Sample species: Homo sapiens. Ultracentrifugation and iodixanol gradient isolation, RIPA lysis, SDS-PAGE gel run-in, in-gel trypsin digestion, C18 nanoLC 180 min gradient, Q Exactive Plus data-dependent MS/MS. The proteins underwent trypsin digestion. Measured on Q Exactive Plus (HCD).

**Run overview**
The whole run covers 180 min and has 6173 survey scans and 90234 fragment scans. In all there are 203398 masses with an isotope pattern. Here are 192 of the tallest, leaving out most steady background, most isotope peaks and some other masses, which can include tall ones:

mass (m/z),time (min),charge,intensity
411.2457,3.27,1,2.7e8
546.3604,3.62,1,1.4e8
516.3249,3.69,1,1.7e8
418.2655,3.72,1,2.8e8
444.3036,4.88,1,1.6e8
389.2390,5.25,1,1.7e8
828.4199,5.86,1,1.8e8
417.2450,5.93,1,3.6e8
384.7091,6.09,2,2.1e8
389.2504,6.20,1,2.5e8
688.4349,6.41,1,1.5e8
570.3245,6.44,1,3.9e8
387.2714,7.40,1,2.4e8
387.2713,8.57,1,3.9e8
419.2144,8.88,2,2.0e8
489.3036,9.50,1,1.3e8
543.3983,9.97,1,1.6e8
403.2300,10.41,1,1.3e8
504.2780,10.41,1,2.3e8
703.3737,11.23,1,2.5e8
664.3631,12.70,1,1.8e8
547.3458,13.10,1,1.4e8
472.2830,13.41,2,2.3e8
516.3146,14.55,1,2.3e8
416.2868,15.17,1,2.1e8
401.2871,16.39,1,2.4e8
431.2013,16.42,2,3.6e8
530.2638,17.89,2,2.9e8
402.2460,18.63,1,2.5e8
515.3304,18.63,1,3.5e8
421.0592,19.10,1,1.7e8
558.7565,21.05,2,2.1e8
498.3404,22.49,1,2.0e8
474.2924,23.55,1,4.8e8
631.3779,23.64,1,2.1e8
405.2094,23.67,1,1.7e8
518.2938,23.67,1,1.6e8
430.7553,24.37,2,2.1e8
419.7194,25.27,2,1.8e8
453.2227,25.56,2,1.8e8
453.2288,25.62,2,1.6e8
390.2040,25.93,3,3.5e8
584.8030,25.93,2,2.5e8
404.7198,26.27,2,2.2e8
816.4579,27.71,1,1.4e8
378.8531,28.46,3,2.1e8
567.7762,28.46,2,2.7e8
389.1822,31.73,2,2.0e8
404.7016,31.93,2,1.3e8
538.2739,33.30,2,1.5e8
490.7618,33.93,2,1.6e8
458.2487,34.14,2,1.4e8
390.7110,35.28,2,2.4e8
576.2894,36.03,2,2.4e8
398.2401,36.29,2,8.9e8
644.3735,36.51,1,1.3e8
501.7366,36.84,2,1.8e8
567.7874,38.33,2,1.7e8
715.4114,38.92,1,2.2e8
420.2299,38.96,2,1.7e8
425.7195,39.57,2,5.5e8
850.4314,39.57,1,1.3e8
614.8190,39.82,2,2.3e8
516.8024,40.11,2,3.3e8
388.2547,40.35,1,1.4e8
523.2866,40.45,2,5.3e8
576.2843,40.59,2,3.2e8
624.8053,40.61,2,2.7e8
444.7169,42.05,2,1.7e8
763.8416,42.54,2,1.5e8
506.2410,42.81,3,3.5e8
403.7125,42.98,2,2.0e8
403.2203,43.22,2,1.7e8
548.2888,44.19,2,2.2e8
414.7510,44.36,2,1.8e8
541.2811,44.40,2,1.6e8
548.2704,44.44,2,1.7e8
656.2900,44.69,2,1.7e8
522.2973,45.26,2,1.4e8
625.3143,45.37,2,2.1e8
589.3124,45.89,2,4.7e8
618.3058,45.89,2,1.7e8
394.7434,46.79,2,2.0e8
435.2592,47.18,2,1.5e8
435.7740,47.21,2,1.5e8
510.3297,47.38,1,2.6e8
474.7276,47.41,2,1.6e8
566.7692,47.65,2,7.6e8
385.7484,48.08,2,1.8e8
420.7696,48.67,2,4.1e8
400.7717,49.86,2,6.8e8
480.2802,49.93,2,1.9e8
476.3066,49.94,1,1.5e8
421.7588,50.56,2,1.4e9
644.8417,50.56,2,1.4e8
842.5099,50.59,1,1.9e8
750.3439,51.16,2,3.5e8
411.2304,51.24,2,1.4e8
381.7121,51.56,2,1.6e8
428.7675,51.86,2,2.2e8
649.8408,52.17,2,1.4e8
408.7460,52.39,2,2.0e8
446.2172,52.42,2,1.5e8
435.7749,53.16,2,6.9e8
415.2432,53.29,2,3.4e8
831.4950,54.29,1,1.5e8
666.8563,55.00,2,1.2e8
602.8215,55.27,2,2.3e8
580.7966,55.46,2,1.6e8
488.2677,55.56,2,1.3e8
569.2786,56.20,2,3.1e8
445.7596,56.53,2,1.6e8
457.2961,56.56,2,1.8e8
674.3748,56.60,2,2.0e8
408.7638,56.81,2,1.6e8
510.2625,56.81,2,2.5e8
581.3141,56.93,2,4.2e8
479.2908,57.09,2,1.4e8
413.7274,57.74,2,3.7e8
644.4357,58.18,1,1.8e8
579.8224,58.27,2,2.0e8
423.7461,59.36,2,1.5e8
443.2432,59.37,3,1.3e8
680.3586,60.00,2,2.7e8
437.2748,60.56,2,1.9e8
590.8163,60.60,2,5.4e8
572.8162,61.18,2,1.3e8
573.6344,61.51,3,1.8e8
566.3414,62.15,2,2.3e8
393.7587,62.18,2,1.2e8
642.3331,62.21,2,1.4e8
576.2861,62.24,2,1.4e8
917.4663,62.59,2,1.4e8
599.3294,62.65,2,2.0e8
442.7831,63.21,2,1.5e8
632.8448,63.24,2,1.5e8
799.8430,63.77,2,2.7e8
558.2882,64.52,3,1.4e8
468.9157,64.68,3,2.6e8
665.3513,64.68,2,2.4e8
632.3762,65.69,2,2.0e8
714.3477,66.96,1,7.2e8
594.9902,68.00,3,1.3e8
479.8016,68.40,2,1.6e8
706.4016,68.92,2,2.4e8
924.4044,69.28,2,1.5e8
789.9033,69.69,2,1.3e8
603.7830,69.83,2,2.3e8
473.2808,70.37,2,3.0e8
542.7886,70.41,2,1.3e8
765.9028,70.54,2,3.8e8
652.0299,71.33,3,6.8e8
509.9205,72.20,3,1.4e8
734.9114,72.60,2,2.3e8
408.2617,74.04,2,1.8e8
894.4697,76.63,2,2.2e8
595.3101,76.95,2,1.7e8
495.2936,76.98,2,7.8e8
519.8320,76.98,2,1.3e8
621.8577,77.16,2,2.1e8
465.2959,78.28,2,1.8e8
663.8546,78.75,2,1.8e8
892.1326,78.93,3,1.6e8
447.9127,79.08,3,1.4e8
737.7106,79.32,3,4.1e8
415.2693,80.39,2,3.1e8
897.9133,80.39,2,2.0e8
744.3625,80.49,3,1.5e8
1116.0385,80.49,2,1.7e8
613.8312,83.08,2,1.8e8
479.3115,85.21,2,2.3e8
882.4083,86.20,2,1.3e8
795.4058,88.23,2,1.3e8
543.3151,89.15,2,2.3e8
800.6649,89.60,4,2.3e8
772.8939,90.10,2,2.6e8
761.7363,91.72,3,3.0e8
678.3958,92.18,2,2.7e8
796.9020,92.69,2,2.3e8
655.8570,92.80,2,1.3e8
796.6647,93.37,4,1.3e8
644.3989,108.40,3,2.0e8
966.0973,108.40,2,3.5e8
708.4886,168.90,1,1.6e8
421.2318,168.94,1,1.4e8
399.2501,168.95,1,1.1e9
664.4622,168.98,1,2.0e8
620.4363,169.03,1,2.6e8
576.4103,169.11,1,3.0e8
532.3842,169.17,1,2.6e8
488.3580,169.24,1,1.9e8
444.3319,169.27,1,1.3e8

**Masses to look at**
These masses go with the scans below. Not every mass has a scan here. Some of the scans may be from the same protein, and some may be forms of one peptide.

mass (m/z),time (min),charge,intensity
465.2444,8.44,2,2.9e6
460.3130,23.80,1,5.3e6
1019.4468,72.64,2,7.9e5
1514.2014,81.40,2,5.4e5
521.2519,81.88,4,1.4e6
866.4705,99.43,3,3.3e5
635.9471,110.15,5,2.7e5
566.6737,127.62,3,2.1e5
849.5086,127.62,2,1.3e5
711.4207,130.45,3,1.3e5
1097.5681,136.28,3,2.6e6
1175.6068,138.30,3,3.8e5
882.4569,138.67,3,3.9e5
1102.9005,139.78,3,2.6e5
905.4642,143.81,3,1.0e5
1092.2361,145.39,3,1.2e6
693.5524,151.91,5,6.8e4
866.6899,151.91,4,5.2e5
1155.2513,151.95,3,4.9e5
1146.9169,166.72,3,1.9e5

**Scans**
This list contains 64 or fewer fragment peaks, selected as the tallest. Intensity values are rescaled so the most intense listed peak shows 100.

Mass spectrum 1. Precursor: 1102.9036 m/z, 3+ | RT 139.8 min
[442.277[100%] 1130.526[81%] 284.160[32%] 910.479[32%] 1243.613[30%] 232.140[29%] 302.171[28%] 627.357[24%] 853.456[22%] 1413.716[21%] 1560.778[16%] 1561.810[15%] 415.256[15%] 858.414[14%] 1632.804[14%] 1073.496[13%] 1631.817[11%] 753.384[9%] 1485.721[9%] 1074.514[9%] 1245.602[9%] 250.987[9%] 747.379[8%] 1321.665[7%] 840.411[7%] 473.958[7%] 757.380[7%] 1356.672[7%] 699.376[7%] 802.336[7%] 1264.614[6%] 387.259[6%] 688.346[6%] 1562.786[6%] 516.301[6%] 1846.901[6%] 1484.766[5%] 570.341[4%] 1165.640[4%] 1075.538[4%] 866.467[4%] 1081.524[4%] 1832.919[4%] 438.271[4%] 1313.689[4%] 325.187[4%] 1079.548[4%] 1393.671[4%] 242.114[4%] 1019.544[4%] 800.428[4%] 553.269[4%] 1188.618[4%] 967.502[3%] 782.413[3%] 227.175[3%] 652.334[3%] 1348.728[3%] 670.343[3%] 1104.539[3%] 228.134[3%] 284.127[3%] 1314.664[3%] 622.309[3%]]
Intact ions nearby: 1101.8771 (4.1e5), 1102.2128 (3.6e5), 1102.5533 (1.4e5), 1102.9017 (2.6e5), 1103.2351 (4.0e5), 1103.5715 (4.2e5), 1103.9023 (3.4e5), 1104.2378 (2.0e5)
Peptide call: STLITDGSTPINLFNTAFGLLGM(+31.99)GPEGQPLGR
Est. probability: 0.90
Also possible: none
From: Major vault protein (MVP, Q14764)
What each peak is:
- y4+, 442.28
- y11+, 1130.53
- b3-H2O+, 284.16
- y9+, 910.48
- y12+, 1243.61
- y2+, 232.14
- b3+, 302.17
- y6+, 627.36
- y8+, 853.46
- y14+, 1413.72
- y15+, 1560.78
- b4+, 415.26
- b9-H2O+, 858.41
- y10+, 1073.50
- y16+, 1631.82
- b8-H2O+, 757.38
- y13+, 1356.67
- a4+, 387.26
- b7+, 688.35
- b5+, 516.30
- y18+, 1846.90
- y5+, 570.34
- int PINL, 438.27
- b13+, 1313.69
- int PIN, 325.19
- int LI, 227.18
- b7-H2O+, 670.34
- int IN, 228.13
- y12++, 622.31

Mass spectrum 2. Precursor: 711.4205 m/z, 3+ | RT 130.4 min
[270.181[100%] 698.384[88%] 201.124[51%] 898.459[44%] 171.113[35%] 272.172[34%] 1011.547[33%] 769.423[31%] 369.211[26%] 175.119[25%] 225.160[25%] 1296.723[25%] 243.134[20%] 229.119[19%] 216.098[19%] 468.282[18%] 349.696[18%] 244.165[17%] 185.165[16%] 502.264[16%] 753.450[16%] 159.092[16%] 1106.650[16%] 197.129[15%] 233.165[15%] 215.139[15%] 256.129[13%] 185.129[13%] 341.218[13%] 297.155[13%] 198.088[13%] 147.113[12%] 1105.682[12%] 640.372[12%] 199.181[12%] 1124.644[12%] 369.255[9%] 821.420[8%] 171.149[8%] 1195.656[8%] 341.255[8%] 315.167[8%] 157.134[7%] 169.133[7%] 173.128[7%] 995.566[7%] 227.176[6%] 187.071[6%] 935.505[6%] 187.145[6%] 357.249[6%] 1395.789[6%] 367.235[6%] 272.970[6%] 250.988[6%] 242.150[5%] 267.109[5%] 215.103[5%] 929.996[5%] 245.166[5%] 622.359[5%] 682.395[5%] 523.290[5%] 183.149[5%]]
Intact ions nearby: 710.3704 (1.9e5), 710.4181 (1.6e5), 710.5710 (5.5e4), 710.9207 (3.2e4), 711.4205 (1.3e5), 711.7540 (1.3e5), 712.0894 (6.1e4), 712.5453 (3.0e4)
Peptide call: GLVVPSALVTAILEAPVTEPR
Est. probability: 0.99
Also possible: none
From: Vacuolar protein sorting-associated protein 52 homolog (VPS52, Q8N1B4)
What each peak is:
- b3+, 270.18
- y6+, 698.38
- int VT, 201.12
- y8+, 898.46
- b2+, 171.11
- y2+, 272.17
- y9+, 1011.55
- y7+, 769.42
- int PSAL, 369.21
- y1+, 175.12
- y12+, 1296.72
- int LE, 243.13
- int PSALV, 468.28
- y6++, 349.70
- y4+, 502.26
- int VP, 197.13
- int LE-CO, 215.14
- int PSA, 256.13
- int AL, 185.13
- int IL-CO, 199.18
- y10+, 1124.64
- b4+, 369.26
- a4+, 341.26
- int AL-CO, 157.13
- int VP-CO, 169.13
- int VT-CO, 173.13
- int IL, 227.18
- y13+, 1395.79

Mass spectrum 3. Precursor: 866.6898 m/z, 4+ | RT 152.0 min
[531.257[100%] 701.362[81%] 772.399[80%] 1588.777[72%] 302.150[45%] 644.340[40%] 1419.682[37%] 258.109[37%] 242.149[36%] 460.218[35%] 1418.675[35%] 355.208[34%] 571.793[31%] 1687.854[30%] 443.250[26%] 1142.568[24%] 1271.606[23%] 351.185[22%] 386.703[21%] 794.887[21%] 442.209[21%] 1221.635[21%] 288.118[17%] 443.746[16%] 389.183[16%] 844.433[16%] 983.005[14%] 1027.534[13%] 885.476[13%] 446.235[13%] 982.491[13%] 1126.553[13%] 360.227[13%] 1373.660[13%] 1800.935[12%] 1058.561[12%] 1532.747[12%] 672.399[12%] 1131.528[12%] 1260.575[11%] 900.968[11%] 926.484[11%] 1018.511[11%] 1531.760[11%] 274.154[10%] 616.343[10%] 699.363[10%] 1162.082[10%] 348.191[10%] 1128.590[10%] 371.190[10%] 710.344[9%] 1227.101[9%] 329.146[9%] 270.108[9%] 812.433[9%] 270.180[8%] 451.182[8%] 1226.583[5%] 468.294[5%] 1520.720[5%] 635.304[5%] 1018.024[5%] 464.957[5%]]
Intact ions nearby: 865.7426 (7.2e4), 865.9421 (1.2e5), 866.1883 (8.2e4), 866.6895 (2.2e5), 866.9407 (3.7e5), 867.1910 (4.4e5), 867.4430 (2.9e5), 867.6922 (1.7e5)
Peptide call: (+26.02)-FQSAAIGALQEASEAYLVGLFEDTNLC(+57.02)AIHAK
Est. probability: 0.90
Also possible: none
From: Histone H3.3 (H3-3A, P84243)
What each peak is:
- b5+, 531.26
- b7+, 701.36
- b8+, 772.40
- y14+, 1588.78
- b2+, 302.15
- b6+, 644.34
- y12+ 13C, 1419.68
- int QE, 258.11
- int LQ, 242.15
- b4+, 460.22
- y12+, 1418.68
- y3+, 355.21
- y10++, 571.79
- y15+, 1687.85
- b11+, 1142.57
- y11+, 1271.61
- y14++, 794.89
- b4-H2O+, 442.21
- int EAS, 288.12
- b3+, 389.18
- y15++, 844.43
- y9+, 1027.53
- b9+, 885.48
- y17++, 982.49
- y25-NH3++, 1373.66
- y16+, 1800.94
- y16++, 900.97
- y8+, 926.48
- y13+, 1531.76
- a2+, 274.15
- a6+, 616.34
- y6+, 699.36
- int AYL, 348.19
- int LQE, 371.19
- int QEA, 329.15
- int EAS-H2O, 270.11
- y7+, 812.43
- int LVG, 270.18
- int SEAY, 451.18
- y4+, 468.29
- y18++, 1018.02

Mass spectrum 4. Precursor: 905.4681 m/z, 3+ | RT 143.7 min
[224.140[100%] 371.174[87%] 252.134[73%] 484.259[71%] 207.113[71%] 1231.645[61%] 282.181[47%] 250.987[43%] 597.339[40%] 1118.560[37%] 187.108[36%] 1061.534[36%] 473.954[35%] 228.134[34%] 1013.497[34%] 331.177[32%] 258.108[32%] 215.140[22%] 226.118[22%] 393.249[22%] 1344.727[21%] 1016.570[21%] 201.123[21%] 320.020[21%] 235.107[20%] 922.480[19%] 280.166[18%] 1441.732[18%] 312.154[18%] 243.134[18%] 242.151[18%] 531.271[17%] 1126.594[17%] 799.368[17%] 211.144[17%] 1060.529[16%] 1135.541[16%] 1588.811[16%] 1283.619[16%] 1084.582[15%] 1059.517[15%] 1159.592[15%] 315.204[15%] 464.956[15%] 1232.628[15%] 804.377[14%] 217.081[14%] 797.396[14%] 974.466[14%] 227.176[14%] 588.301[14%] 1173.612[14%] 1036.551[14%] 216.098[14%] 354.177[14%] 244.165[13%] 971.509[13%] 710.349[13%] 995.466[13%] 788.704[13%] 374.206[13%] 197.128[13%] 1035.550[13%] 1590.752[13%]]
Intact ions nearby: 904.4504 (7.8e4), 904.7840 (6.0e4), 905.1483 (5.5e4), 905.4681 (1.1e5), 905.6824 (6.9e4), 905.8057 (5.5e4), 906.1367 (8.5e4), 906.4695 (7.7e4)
Peptide call: (+26.02)-ALC(+57.02)LLLGPDFFTDVITIETADHAR
Est. probability: 0.40
Also possible: none
From: Major vault protein (MVP, Q14764), if the peptide is right
What each peak is:
- b3+, 371.17
- b4+, 484.26
- b5+, 597.34
- y9+, 1013.50
- y13+, 1441.73
- b10+, 1126.59
- y7+, 799.37
- b2+, 211.14
- b14+, 1588.81
- y19++, 1059.52
- y17++, 974.47

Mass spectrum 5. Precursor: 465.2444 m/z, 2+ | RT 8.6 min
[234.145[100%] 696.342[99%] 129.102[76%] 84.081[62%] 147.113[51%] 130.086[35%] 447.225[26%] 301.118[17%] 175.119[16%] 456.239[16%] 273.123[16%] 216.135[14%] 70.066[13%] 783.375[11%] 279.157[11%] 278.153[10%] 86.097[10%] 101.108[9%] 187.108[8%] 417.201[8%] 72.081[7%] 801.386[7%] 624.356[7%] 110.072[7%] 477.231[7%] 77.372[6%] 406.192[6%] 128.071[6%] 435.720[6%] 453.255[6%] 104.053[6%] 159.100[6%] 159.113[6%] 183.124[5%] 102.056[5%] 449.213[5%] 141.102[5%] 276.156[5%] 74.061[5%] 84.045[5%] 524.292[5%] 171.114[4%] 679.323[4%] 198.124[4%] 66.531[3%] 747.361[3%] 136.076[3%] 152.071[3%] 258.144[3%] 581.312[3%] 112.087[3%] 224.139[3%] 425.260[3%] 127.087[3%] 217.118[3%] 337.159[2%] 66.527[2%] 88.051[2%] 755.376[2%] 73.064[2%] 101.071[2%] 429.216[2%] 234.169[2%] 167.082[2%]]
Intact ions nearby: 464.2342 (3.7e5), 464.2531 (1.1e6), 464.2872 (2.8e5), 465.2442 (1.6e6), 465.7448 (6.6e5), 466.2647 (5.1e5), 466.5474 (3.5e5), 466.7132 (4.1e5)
Peptide call: (+26.02)-RGNVAGDSK
Est. probability: 0.85
Also possible: none
From: Elongation factor 1-alpha 1 (EEF1A1, P68104) (or a close relative)
What each peak is:
- y2+, 234.15
- b7+, 696.34
- y1-H2O+, 129.10
- imm. K-NH3, 84.08
- y1+, 147.11
- y1-NH3+, 130.09
- p-H2O++, 456.24
- y2-H2O+, 216.14
- b8+, 783.38
- imm. K, 101.11
- imm. V, 72.08
- y5+, 477.23
- y4+, 406.19
- b4+, 453.26
- b1+, 183.12
- b5+, 524.29
- int VA, 171.11
- b7-NH3+, 679.32
- y8+, 747.36
- b6+, 581.31
- imm. R-NH3, 112.09
- a4+, 425.26
- y2-NH3+, 217.12
- b3-NH3+, 337.16
- a8+, 755.38

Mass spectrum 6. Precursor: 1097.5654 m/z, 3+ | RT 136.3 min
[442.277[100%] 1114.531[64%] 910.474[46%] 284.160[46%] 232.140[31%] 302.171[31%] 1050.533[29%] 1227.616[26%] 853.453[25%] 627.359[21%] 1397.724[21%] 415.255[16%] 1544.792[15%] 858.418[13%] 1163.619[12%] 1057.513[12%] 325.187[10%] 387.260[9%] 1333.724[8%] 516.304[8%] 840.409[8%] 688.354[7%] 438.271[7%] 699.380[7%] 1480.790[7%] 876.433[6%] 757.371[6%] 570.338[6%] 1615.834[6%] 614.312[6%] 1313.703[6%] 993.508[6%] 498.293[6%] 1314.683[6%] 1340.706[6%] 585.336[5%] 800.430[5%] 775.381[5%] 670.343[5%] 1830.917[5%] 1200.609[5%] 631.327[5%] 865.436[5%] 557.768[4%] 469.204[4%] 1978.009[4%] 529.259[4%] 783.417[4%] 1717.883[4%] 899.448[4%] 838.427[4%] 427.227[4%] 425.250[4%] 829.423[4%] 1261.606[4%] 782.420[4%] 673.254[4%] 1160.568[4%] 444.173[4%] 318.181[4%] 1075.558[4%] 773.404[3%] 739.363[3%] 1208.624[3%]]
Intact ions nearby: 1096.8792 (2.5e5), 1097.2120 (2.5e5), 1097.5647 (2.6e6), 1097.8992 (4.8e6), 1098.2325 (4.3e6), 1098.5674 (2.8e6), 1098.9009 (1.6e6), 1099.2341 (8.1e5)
Relative to scan 1, the neutral mass is about 16.01 Da lighter. The peaks in common include that scan's b7+, b13+, y2+, y4+, y5+, y6+, y8+ and y9+. Shifted by that mass, divided by the ion's charge: scan 1's y11+ to 1114.53, y12+ to 1227.62, y12++ to 614.31, y14+ to 1397.72, y15+ to 1544.79.
Peptide call: STLITDGSTPINLFNTAFGLLGM(+15.99)GPEGQPLGR
Est. probability: 0.99
Also possible: none
From: Major vault protein (MVP, Q14764)
What each peak is:
- y4+, 442.28
- y11+, 1114.53
- y9+, 910.47
- b3-H2O+, 284.16
- y2+, 232.14
- b3+, 302.17
- y11-CH4SO+, 1050.53
- y12+, 1227.62
- y8+, 853.45
- y6+, 627.36
- y14+, 1397.72
- b4+, 415.26
- y15+, 1544.79
- b9-H2O+, 858.42
- y12-CH4SO+, 1163.62
- y10+, 1057.51
- int PIN, 325.19
- a4+, 387.26
- y14-CH4SO+, 1333.72
- b5+, 516.30
- b7+, 688.35
- int PINL, 438.27
- int PINLFN, 699.38
- y15-CH4SO+, 1480.79
- b9+, 876.43
- b8-H2O+, 757.37
- y5+, 570.34
- y16+, 1615.83
- y12++, 614.31
- b13+, 1313.70
- y10-CH4SO+, 993.51
- b5-H2O+, 498.29
- y13+, 1340.71
- int PINLF, 585.34
- b8+, 775.38
- b7-H2O+, 670.34
- y18+, 1830.92
- b12+, 1200.61
- b6+, 631.33
- y11++, 557.77
- y10++, 529.26
- y8++, 427.23
- y4-NH3+, 425.25
- int FGL, 318.18

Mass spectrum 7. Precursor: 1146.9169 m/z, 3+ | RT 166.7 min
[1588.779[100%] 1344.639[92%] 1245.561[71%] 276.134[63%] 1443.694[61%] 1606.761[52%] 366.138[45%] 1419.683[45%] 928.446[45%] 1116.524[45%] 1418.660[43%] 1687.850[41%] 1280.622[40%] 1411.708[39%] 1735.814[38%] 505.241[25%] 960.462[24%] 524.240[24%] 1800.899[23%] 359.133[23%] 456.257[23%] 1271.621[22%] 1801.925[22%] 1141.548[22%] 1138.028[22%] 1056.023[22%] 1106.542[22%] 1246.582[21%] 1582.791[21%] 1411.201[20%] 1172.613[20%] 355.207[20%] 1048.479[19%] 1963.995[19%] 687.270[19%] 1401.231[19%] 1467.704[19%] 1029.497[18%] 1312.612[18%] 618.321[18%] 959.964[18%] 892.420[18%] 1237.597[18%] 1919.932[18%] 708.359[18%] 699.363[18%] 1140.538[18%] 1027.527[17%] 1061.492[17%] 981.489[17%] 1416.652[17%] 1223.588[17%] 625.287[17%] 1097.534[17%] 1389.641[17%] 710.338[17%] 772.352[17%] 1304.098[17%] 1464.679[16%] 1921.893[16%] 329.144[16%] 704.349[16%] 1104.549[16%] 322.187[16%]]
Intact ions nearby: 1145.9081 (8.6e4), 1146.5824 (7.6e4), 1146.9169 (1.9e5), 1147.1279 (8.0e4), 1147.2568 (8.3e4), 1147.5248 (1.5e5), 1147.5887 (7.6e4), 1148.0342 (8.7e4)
Peptide call: FQSAAIGALQEASEAYLVGLFEDTNLC(+57.02)AIHAK as its M+1 isotope
Est. probability: 0.80
Also possible: FQSAAIGALQ(+0.98)EASEAYLVGLFEDTNLC(+57.02)AIHAK (0.10)
Either deamidation, or the instrument picked a heavier isotope.
From: Histone H3.3 (H3-3A, P84243)
What each peak is, assuming the first:
- y14+, 1588.78
- b2+, 276.13
- y12+, 1418.66
- y15+, 1687.85
- b5+, 505.24
- y16+, 1800.90
- y11+, 1271.62
- y3+, 355.21
- y17+, 1964.00
- b6+, 618.32
- y6+, 699.36
- y9+, 1027.53
- int QEA, 329.14
- int AIH, 322.19

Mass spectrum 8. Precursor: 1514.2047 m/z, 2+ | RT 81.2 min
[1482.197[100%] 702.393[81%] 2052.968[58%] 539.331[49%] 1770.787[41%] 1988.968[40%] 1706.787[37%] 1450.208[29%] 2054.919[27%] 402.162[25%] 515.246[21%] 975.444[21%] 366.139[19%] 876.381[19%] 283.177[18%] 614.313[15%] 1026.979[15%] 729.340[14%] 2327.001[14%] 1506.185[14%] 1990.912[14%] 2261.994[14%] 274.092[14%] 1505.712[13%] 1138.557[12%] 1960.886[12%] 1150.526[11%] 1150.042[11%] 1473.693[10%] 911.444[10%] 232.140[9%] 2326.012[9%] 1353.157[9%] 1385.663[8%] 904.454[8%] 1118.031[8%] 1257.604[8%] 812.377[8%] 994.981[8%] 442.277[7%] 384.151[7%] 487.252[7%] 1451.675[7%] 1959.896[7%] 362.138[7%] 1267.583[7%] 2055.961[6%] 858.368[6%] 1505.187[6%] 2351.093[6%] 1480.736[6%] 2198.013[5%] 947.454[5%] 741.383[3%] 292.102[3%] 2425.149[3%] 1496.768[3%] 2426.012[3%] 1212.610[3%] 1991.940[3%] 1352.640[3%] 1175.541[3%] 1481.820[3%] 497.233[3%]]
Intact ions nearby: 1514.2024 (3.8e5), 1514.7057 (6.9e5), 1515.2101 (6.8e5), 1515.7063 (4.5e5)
Peptide call: SGDAAIVDM(+15.99)VPGKPM(+15.99)C(+57.02)VESFSDYPPLGR
Est. probability: 0.99
Also possible: none
From: Elongation factor 1-alpha 1 (EEF1A1, P68104) (or a close relative)
What each peak is:
- p-CH4SO++, 1482.20
- y6+, 702.39
- y18+, 2052.97
- y5+, 539.33
- y15+, 1770.79
- y15-CH4SO+, 1706.79
- b5+, 402.16
- b6+, 515.25
- b10+, 975.44
- b9+, 876.38
- int PGK, 283.18
- b7+, 614.31
- y18++, 1026.98
- b8+, 729.34
- b22+ 13C, 2327.00
- b22-CH4SO+, 2261.99
- y10+, 1138.56
- y20++, 1150.04
- b10-CH4SO+, 911.44
- y2+, 232.14
- b22+, 2326.01
- y8+, 904.45
- y20-CH4SO++, 1118.03
- b13+, 1257.60
- b9-CH4SO+, 812.38
- y18-CH4SO++, 994.98
- y4+, 442.28
- b5-H2O+, 384.15
- a6+, 487.25
- int VDM(+15.99), 362.14
- y11+, 1267.58
- b9-H2O+, 858.37
- p-H2O++, 1505.19
- a10+, 947.45
- b6-H2O+, 497.23

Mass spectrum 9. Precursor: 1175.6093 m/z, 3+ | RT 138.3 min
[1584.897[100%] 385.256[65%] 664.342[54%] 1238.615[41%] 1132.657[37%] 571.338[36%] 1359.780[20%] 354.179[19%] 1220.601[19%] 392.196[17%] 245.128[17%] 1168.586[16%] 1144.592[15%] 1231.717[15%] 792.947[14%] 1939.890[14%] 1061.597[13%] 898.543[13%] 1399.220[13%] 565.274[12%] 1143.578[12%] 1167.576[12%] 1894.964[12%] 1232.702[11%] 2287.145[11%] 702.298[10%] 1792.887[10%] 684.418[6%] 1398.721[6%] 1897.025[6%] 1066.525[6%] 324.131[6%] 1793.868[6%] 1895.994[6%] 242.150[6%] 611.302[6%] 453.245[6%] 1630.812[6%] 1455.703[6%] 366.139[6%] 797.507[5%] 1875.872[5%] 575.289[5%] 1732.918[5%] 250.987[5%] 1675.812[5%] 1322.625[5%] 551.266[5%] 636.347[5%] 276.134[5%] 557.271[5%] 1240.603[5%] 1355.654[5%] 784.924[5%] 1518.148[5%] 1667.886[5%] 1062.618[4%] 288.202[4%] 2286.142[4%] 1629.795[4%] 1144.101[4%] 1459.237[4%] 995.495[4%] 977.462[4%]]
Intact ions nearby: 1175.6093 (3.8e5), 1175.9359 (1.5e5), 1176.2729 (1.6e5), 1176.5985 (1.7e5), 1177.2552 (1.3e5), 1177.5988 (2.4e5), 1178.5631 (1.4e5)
Peptide call: IQHADVPSFATAPFFYM(+15.99)PQQVAYTLLWPLR as its M+1 isotope
Est. probability: 0.99
Also possible: none
From: Tubulin--tyrosine ligase-like protein 12 (TTLL12, Q14166)
What each peak is:
- y13+, 1584.90
- y3+, 385.26
- b6+, 664.34
- b12+, 1238.62
- y9+, 1132.66
- y4+, 571.34
- y11+, 1359.78
- int PQQ, 354.18
- b12-H2O+, 1220.60
- int PFF, 392.20
- int PF, 245.13
- b11+ 13C, 1168.59
- y10+, 1231.72
- y13++, 792.95
- b17+, 1939.89
- y8+, 1061.60
- y7+, 898.54
- b5+, 565.27
- y18++, 1143.58
- b11+, 1167.58
- y15+, 1894.96
- y18+ 13C, 2287.15
- int PFFYM(+15.99), 702.30
- b16+, 1792.89
- y5+, 684.42
- b10+, 1066.53
- int HAD, 324.13
- b2+, 242.15
- b12-NH3++, 611.30
- int PQQV, 453.25
- b15+ 13C, 1630.81
- y6+, 797.51
- b11-H2O++, 575.29
- a6+, 636.35
- b24-NH3++, 1355.65
- y2+, 288.20
- y18+, 2286.14
- b15+, 1629.80
- b9+, 995.50

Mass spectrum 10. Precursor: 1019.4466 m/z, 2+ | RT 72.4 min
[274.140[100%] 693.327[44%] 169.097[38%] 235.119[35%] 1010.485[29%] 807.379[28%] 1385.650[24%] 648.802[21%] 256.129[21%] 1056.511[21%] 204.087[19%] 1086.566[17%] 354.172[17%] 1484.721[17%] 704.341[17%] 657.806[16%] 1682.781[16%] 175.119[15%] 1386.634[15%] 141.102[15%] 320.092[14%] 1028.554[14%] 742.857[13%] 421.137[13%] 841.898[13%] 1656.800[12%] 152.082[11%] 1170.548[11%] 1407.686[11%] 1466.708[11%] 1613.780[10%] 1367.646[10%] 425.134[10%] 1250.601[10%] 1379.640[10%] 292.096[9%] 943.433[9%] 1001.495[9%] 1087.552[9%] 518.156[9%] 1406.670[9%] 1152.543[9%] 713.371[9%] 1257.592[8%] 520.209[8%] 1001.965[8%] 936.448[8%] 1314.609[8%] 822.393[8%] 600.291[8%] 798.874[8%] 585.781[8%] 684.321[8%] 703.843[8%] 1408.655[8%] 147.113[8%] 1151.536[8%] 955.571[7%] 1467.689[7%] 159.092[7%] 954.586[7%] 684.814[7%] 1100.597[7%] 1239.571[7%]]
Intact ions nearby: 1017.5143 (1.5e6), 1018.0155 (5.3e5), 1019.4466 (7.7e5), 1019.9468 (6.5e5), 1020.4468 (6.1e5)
Peptide call: HPHDIIDDINSGAVEC(+47.98)PAS
Est. probability: 0.90
Also possible: none
From: Large ribosomal subunit protein uL11 (RPL12, P30050)
What each peak is:
- y3+, 274.14
- b13++, 693.33
- int PA, 169.10
- b2+, 235.12
- b15++, 807.38
- b13+, 1385.65
- b12-H2O++, 648.80
- y3-H2O+, 256.13
- b9+, 1056.51
- b3-H2O+, 354.17
- b14+, 1484.72
- b12++, 657.81
- int PA-CO, 141.10
- int C(+47.98)PA, 320.09
- b14++, 742.86
- b10+, 1170.55
- b14-H2O+, 1466.71
- b15+, 1613.78
- b13-H2O+, 1367.65
- y4+, 425.13
- b8+, 943.43
- b10-H2O+, 1152.54
- b6+, 713.37
- b11+, 1257.59
- b12+, 1314.61
- b5+, 600.29
- b15-NH3++, 798.87
- b10++, 585.78
- b13-H2O++, 684.32
- b14-NH3+, 1467.69
- b13-NH3++, 684.81
- b11-H2O+, 1239.57

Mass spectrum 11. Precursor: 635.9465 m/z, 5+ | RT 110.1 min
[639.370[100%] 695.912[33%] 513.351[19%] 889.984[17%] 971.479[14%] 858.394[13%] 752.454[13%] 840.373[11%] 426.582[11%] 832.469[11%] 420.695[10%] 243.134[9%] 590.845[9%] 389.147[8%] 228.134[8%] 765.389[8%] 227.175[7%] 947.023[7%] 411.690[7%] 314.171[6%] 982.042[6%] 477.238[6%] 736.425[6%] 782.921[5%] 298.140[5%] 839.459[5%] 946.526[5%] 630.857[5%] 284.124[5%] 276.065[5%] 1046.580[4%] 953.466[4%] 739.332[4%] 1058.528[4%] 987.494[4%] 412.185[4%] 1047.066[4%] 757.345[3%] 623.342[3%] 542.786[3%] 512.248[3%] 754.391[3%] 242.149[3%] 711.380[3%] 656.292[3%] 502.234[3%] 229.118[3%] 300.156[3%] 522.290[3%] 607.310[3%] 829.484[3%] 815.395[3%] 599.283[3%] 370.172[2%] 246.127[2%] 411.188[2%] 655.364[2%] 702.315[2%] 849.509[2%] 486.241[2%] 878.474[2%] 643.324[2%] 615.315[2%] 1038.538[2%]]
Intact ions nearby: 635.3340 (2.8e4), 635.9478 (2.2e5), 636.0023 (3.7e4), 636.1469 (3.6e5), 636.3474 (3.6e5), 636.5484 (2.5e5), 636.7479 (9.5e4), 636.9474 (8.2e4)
Peptide call: (+26.02)-KDGNASGTTLLEALDC(+57.02)ILPPTRPTDKPLR
Est. probability: 0.75
Also possible: none
From: Elongation factor 1-alpha 1 (EEF1A1, P68104) (or a close relative), if the peptide is right
What each peak is:
- y11++, 639.37
- y12++, 695.91
- y4+, 513.35
- y15++, 889.98
- b10+, 971.48
- b9+, 858.39
- y13++, 752.45
- y11+++, 426.58
- y14++, 832.47
- b9-H2O++, 420.70
- int LE, 243.13
- y10++, 590.85
- int LDC(+57.02), 389.15
- int LL, 227.18
- y16++ 13C, 947.02
- int LEA, 314.17
- y17++, 982.04
- b10-H2O++, 477.24
- y16++, 946.53
- y11-NH3++, 630.86
- int DC(+57.02), 276.07
- b10-H2O+, 953.47
- b8-H2O+, 739.33
- b8+, 757.35
- b11++, 542.79
- b5+, 512.25
- a2+, 242.15
- int LDC(+57.02)I, 502.23
- int LD, 229.12
- int ALD, 300.16
- b12++, 607.31
- b6+, 599.28
- b8-H2O++, 370.17
- b10++, 486.24

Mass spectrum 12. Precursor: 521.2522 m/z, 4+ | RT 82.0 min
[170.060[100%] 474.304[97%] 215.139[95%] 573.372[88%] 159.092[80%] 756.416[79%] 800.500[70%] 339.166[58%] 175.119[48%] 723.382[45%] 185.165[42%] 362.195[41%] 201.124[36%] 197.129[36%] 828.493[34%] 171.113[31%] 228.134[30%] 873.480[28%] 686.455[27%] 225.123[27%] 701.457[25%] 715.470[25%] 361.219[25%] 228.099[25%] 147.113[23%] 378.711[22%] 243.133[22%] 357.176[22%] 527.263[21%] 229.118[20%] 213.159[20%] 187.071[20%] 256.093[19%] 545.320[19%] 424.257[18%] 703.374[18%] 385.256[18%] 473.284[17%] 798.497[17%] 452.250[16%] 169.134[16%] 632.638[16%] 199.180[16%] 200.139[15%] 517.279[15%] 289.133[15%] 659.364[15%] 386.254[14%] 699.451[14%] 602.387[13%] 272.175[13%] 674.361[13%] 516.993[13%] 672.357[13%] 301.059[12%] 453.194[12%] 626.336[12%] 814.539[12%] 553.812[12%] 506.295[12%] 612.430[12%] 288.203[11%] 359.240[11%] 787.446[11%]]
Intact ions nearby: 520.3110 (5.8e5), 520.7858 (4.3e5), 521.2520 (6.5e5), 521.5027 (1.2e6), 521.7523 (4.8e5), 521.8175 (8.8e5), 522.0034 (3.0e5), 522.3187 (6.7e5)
Peptide call: WGEDNHWIC(+57.02)KPWNLAR
Est. probability: 0.90
Also possible: none
From: Tubulin--tyrosine ligase-like protein 12 (TTLL12, Q14166)
What each peak is:
- imm. W, 159.09
- y6+, 756.42
- y1+, 175.12
- y6++, 378.71
- y4+, 473.28
- y15+++, 632.64
- y5+, 659.36
- p-NH3++++, 516.99
- y10++, 672.36
- y3+, 359.24

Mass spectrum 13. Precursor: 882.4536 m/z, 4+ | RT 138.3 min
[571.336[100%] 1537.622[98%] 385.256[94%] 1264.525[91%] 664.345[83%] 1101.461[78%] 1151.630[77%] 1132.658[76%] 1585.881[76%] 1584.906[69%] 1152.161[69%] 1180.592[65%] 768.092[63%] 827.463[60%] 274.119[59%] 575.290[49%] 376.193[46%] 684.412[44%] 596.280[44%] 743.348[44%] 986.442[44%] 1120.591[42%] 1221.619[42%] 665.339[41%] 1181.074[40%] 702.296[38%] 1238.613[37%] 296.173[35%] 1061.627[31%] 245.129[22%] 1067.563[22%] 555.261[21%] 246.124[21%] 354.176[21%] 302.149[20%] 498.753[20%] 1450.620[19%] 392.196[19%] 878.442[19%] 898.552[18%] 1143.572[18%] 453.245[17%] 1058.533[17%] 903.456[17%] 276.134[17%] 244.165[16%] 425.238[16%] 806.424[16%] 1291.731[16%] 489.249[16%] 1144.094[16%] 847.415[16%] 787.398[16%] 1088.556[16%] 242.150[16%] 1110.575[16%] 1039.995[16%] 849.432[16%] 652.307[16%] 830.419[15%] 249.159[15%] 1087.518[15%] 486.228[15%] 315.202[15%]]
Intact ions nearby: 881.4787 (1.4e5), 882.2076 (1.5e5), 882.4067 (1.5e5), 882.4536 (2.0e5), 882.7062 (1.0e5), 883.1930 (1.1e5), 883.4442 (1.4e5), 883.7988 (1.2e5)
Peptide call: IQHADVPSFATAPFFYM(+15.99)PQ(+0.98)QVAYTLLWPLR as its M+2 isotope
Est. probability: 0.35
Also possible: IQHADVPSFATAPFFYM(+15.99)PQQ(+0.98)VAYTLLWPLR as its M+2 isotope (0.30); IQHADVPSFATAPFFYM(+15.99)PQQVAYTLLWPLR as its M+3 isotope (0.20)
Either deamidation, or the instrument picked a heavier isotope.
From: Tubulin--tyrosine ligase-like protein 12 (TTLL12, Q14166)
What each peak is, assuming the first:
- y4+, 571.34
- y3+, 385.26
- b6+, 664.35
- y9+, 1132.66
- y13+, 1585.88
- b11-H2O++, 575.29
- y5+, 684.41
- y20-NH3++, 1221.62
- int PFFYM(+15.99), 702.30
- b12+, 1238.61
- y8+, 1061.63
- int PFFY, 555.26
- int PFF, 392.20
- y7+, 898.55
- b9-H2O++, 489.25
- y18++, 1144.09
- y27++++, 787.40
- b2+, 242.15
- b8-H2O+, 830.42

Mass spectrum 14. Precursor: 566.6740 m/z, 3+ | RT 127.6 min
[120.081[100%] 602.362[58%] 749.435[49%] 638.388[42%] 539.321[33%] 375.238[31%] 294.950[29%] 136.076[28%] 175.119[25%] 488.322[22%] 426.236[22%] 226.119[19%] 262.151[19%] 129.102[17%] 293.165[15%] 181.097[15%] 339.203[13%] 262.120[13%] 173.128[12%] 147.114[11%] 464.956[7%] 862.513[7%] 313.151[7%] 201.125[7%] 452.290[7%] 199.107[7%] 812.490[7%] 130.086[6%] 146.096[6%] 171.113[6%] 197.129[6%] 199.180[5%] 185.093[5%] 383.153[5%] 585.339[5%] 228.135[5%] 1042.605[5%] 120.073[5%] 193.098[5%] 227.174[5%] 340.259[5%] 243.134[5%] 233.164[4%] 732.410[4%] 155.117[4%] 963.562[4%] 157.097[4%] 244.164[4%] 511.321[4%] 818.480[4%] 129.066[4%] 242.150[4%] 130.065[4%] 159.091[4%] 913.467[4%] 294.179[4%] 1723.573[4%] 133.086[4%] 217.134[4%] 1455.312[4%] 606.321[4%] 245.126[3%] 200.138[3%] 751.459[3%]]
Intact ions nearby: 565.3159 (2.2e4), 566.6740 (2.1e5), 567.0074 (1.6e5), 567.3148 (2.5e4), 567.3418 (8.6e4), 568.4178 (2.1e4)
Peptide call: SPQILVPTLFNLLSR
Est. probability: 0.99
Also possible: none
From: HEAT repeat-containing protein 1 (HEATR1, Q9H583)
What each peak is:
- imm. F, 120.08
- y5+, 602.36
- y6+, 749.44
- b6+, 638.39
- b5+, 539.32
- y3+, 375.24
- y1+, 175.12
- y4+, 488.32
- b4+, 426.24
- int PQ, 226.12
- y2+, 262.15
- int PT-H2O, 181.10
- int PQI, 339.20
- int FN, 262.12
- int LS-CO, 173.13
- y7+, 862.51
- b3+, 313.15
- int LS, 201.13
- int PQIL, 452.29
- int PT, 199.11
- int PT-CO, 171.11
- int VP, 197.13
- int IL-CO, 199.18
- b2+, 185.09
- y5-NH3+, 585.34
- int NL, 228.14
- y9-H2O+, 1042.61
- int IL, 227.17
- y6-NH3+, 732.41
- y8+, 963.56
- a2+, 157.10
- a5+, 511.32
- b8-H2O+, 818.48
- int QI, 242.15
- y2-NH3+, 245.13
- int NL-CO, 200.14

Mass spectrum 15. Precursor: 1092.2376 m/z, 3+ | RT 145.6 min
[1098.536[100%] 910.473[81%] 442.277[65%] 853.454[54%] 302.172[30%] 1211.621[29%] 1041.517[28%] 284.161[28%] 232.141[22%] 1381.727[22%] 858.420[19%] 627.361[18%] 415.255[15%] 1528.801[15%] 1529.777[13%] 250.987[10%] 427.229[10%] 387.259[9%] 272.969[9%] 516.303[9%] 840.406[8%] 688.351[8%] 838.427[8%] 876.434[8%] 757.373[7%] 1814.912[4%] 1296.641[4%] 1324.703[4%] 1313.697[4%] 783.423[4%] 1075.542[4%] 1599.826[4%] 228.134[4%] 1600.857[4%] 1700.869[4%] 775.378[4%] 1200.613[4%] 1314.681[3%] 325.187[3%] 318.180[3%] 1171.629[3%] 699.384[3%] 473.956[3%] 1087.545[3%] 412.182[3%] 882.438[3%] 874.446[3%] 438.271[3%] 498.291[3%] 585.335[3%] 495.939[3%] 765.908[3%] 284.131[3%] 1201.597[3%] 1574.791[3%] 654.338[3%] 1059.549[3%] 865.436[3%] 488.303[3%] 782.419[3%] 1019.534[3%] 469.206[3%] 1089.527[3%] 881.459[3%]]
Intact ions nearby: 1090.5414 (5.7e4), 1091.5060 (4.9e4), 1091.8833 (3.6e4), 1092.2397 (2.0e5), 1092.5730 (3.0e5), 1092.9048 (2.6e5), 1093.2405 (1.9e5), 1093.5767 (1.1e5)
Compared with scan 6, the neutral mass is about 15.98 Da lighter. Recurring here: scan 6's b12+, b13+, y2+, y4+, y6+, y8+, y8++ and y9+. Shifted by that mass: scan 6's y10+ to 1041.52, y11+ to 1098.54, y12+ to 1211.62, y13+ to 1324.70, y14+ to 1381.73.
Peptide call: STLITDGSTPINLFNTAFGLLGMGPEGQPLGR
Est. probability: 0.99
Also possible: none
From: Major vault protein (MVP, Q14764)
What each peak is:
- y11+, 1098.54
- y9+, 910.47
- y4+, 442.28
- y8+, 853.45
- b3+, 302.17
- y12+, 1211.62
- y10+, 1041.52
- b3-H2O+, 284.16
- y2+, 232.14
- y14+, 1381.73
- b9-H2O+, 858.42
- y6+, 627.36
- b4+, 415.26
- y15+, 1528.80
- y8++, 427.23
- a4+, 387.26
- b5+, 516.30
- b7+, 688.35
- b9+, 876.43
- b8-H2O+, 757.37
- y18+, 1814.91
- y13+, 1324.70
- b13+, 1313.70
- y16+, 1599.83
- int IN, 228.13
- y17+, 1700.87
- b8+, 775.38
- b12+, 1200.61
- int PIN, 325.19
- int FGL, 318.18
- int PINLFN, 699.38
- int PEGQ, 412.18
- int PINL, 438.27
- b5-H2O+, 498.29
- int PINLF, 585.34
- b15+, 1574.79
- y13-NH3++, 654.34

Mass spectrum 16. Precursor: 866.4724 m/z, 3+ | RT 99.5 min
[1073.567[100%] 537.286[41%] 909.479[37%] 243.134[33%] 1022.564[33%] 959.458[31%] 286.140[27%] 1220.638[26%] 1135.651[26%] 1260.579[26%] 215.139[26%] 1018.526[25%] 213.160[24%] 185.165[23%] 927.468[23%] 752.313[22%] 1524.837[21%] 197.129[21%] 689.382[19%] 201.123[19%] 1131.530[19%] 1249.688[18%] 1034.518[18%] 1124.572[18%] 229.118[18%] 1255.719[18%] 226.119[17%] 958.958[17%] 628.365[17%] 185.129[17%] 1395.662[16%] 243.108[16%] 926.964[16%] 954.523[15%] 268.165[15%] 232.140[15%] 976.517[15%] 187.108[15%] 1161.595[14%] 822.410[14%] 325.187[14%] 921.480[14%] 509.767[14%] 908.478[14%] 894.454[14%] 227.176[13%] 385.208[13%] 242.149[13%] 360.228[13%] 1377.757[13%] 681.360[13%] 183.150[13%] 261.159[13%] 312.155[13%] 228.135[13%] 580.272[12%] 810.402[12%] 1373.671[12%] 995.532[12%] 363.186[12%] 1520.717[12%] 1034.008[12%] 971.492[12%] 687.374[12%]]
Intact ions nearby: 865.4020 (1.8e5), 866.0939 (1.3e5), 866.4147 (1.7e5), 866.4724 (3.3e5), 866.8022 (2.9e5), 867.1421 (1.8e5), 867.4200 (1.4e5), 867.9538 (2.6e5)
Peptide call: no reliable match

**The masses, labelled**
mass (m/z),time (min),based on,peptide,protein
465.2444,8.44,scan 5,(+26.02)-RGNVAGDSK,EEF1A1 (or a close relative)
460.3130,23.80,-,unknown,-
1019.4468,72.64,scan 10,HPHDIIDDINSGAVEC(+47.98)PAS,RPL12
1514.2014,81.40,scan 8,SGDAAIVDM(+15.99)VPGKPM(+15.99)C(+57.02)VESFSDYPPLGR,EEF1A1 (or a close relative)
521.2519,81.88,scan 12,WGEDNHWIC(+57.02)KPWNLAR,TTLL12
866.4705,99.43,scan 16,unknown,-
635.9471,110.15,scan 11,(+26.02)-KDGNASGTTLLEALDC(+57.02)ILPPTRPTDKPLR (uncertain),"EEF1A1 (or a close relative), if the peptide is right"
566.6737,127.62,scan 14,SPQILVPTLFNLLSR,HEATR1
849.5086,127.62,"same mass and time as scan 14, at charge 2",SPQILVPTLFNLLSR,HEATR1
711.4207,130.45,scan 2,GLVVPSALVTAILEAPVTEPR,VPS52
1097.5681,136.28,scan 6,STLITDGSTPINLFNTAFGLLGM(+15.99)GPEGQPLGR,MVP
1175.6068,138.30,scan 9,IQHADVPSFATAPFFYM(+15.99)PQQVAYTLLWPLR as its M+1 isotope,TTLL12
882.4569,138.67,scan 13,IQHADVPSFATAPFFYM(+15.99)PQ(+0.98)QVAYTLLWPLR as its M+2 isotope (uncertain),TTLL12
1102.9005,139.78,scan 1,STLITDGSTPINLFNTAFGLLGM(+31.99)GPEGQPLGR,MVP
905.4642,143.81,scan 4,(+26.02)-ALC(+57.02)LLLGPDFFTDVITIETADHAR (only a guess),"MVP, if the peptide is right"
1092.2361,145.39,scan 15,STLITDGSTPINLFNTAFGLLGMGPEGQPLGR,MVP
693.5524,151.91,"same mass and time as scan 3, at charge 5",(+26.02)-FQSAAIGALQEASEAYLVGLFEDTNLC(+57.02)AIHAK,H3-3A
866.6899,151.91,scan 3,(+26.02)-FQSAAIGALQEASEAYLVGLFEDTNLC(+57.02)AIHAK,H3-3A
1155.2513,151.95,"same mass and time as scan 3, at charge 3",(+26.02)-FQSAAIGALQEASEAYLVGLFEDTNLC(+57.02)AIHAK,H3-3A
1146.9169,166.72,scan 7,FQSAAIGALQEASEAYLVGLFEDTNLC(+57.02)AIHAK as its M+1 isotope (uncertain),H3-3A

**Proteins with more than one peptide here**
- Scans 5 and 8: 2 peptides of Elongation factor 1-alpha 1 (EEF1A1, P68104). These scans cover residues 322-330 and 396-423 of its 462 residues. Each could also come from a close relative. Scan 11 may belong here too.
- Scans 9, 12 and 13: 2 peptides of Tubulin--tyrosine ligase-like protein 12 (TTLL12, Q14166). These scans cover residues 201-230 and 410-425 of its 644 residues.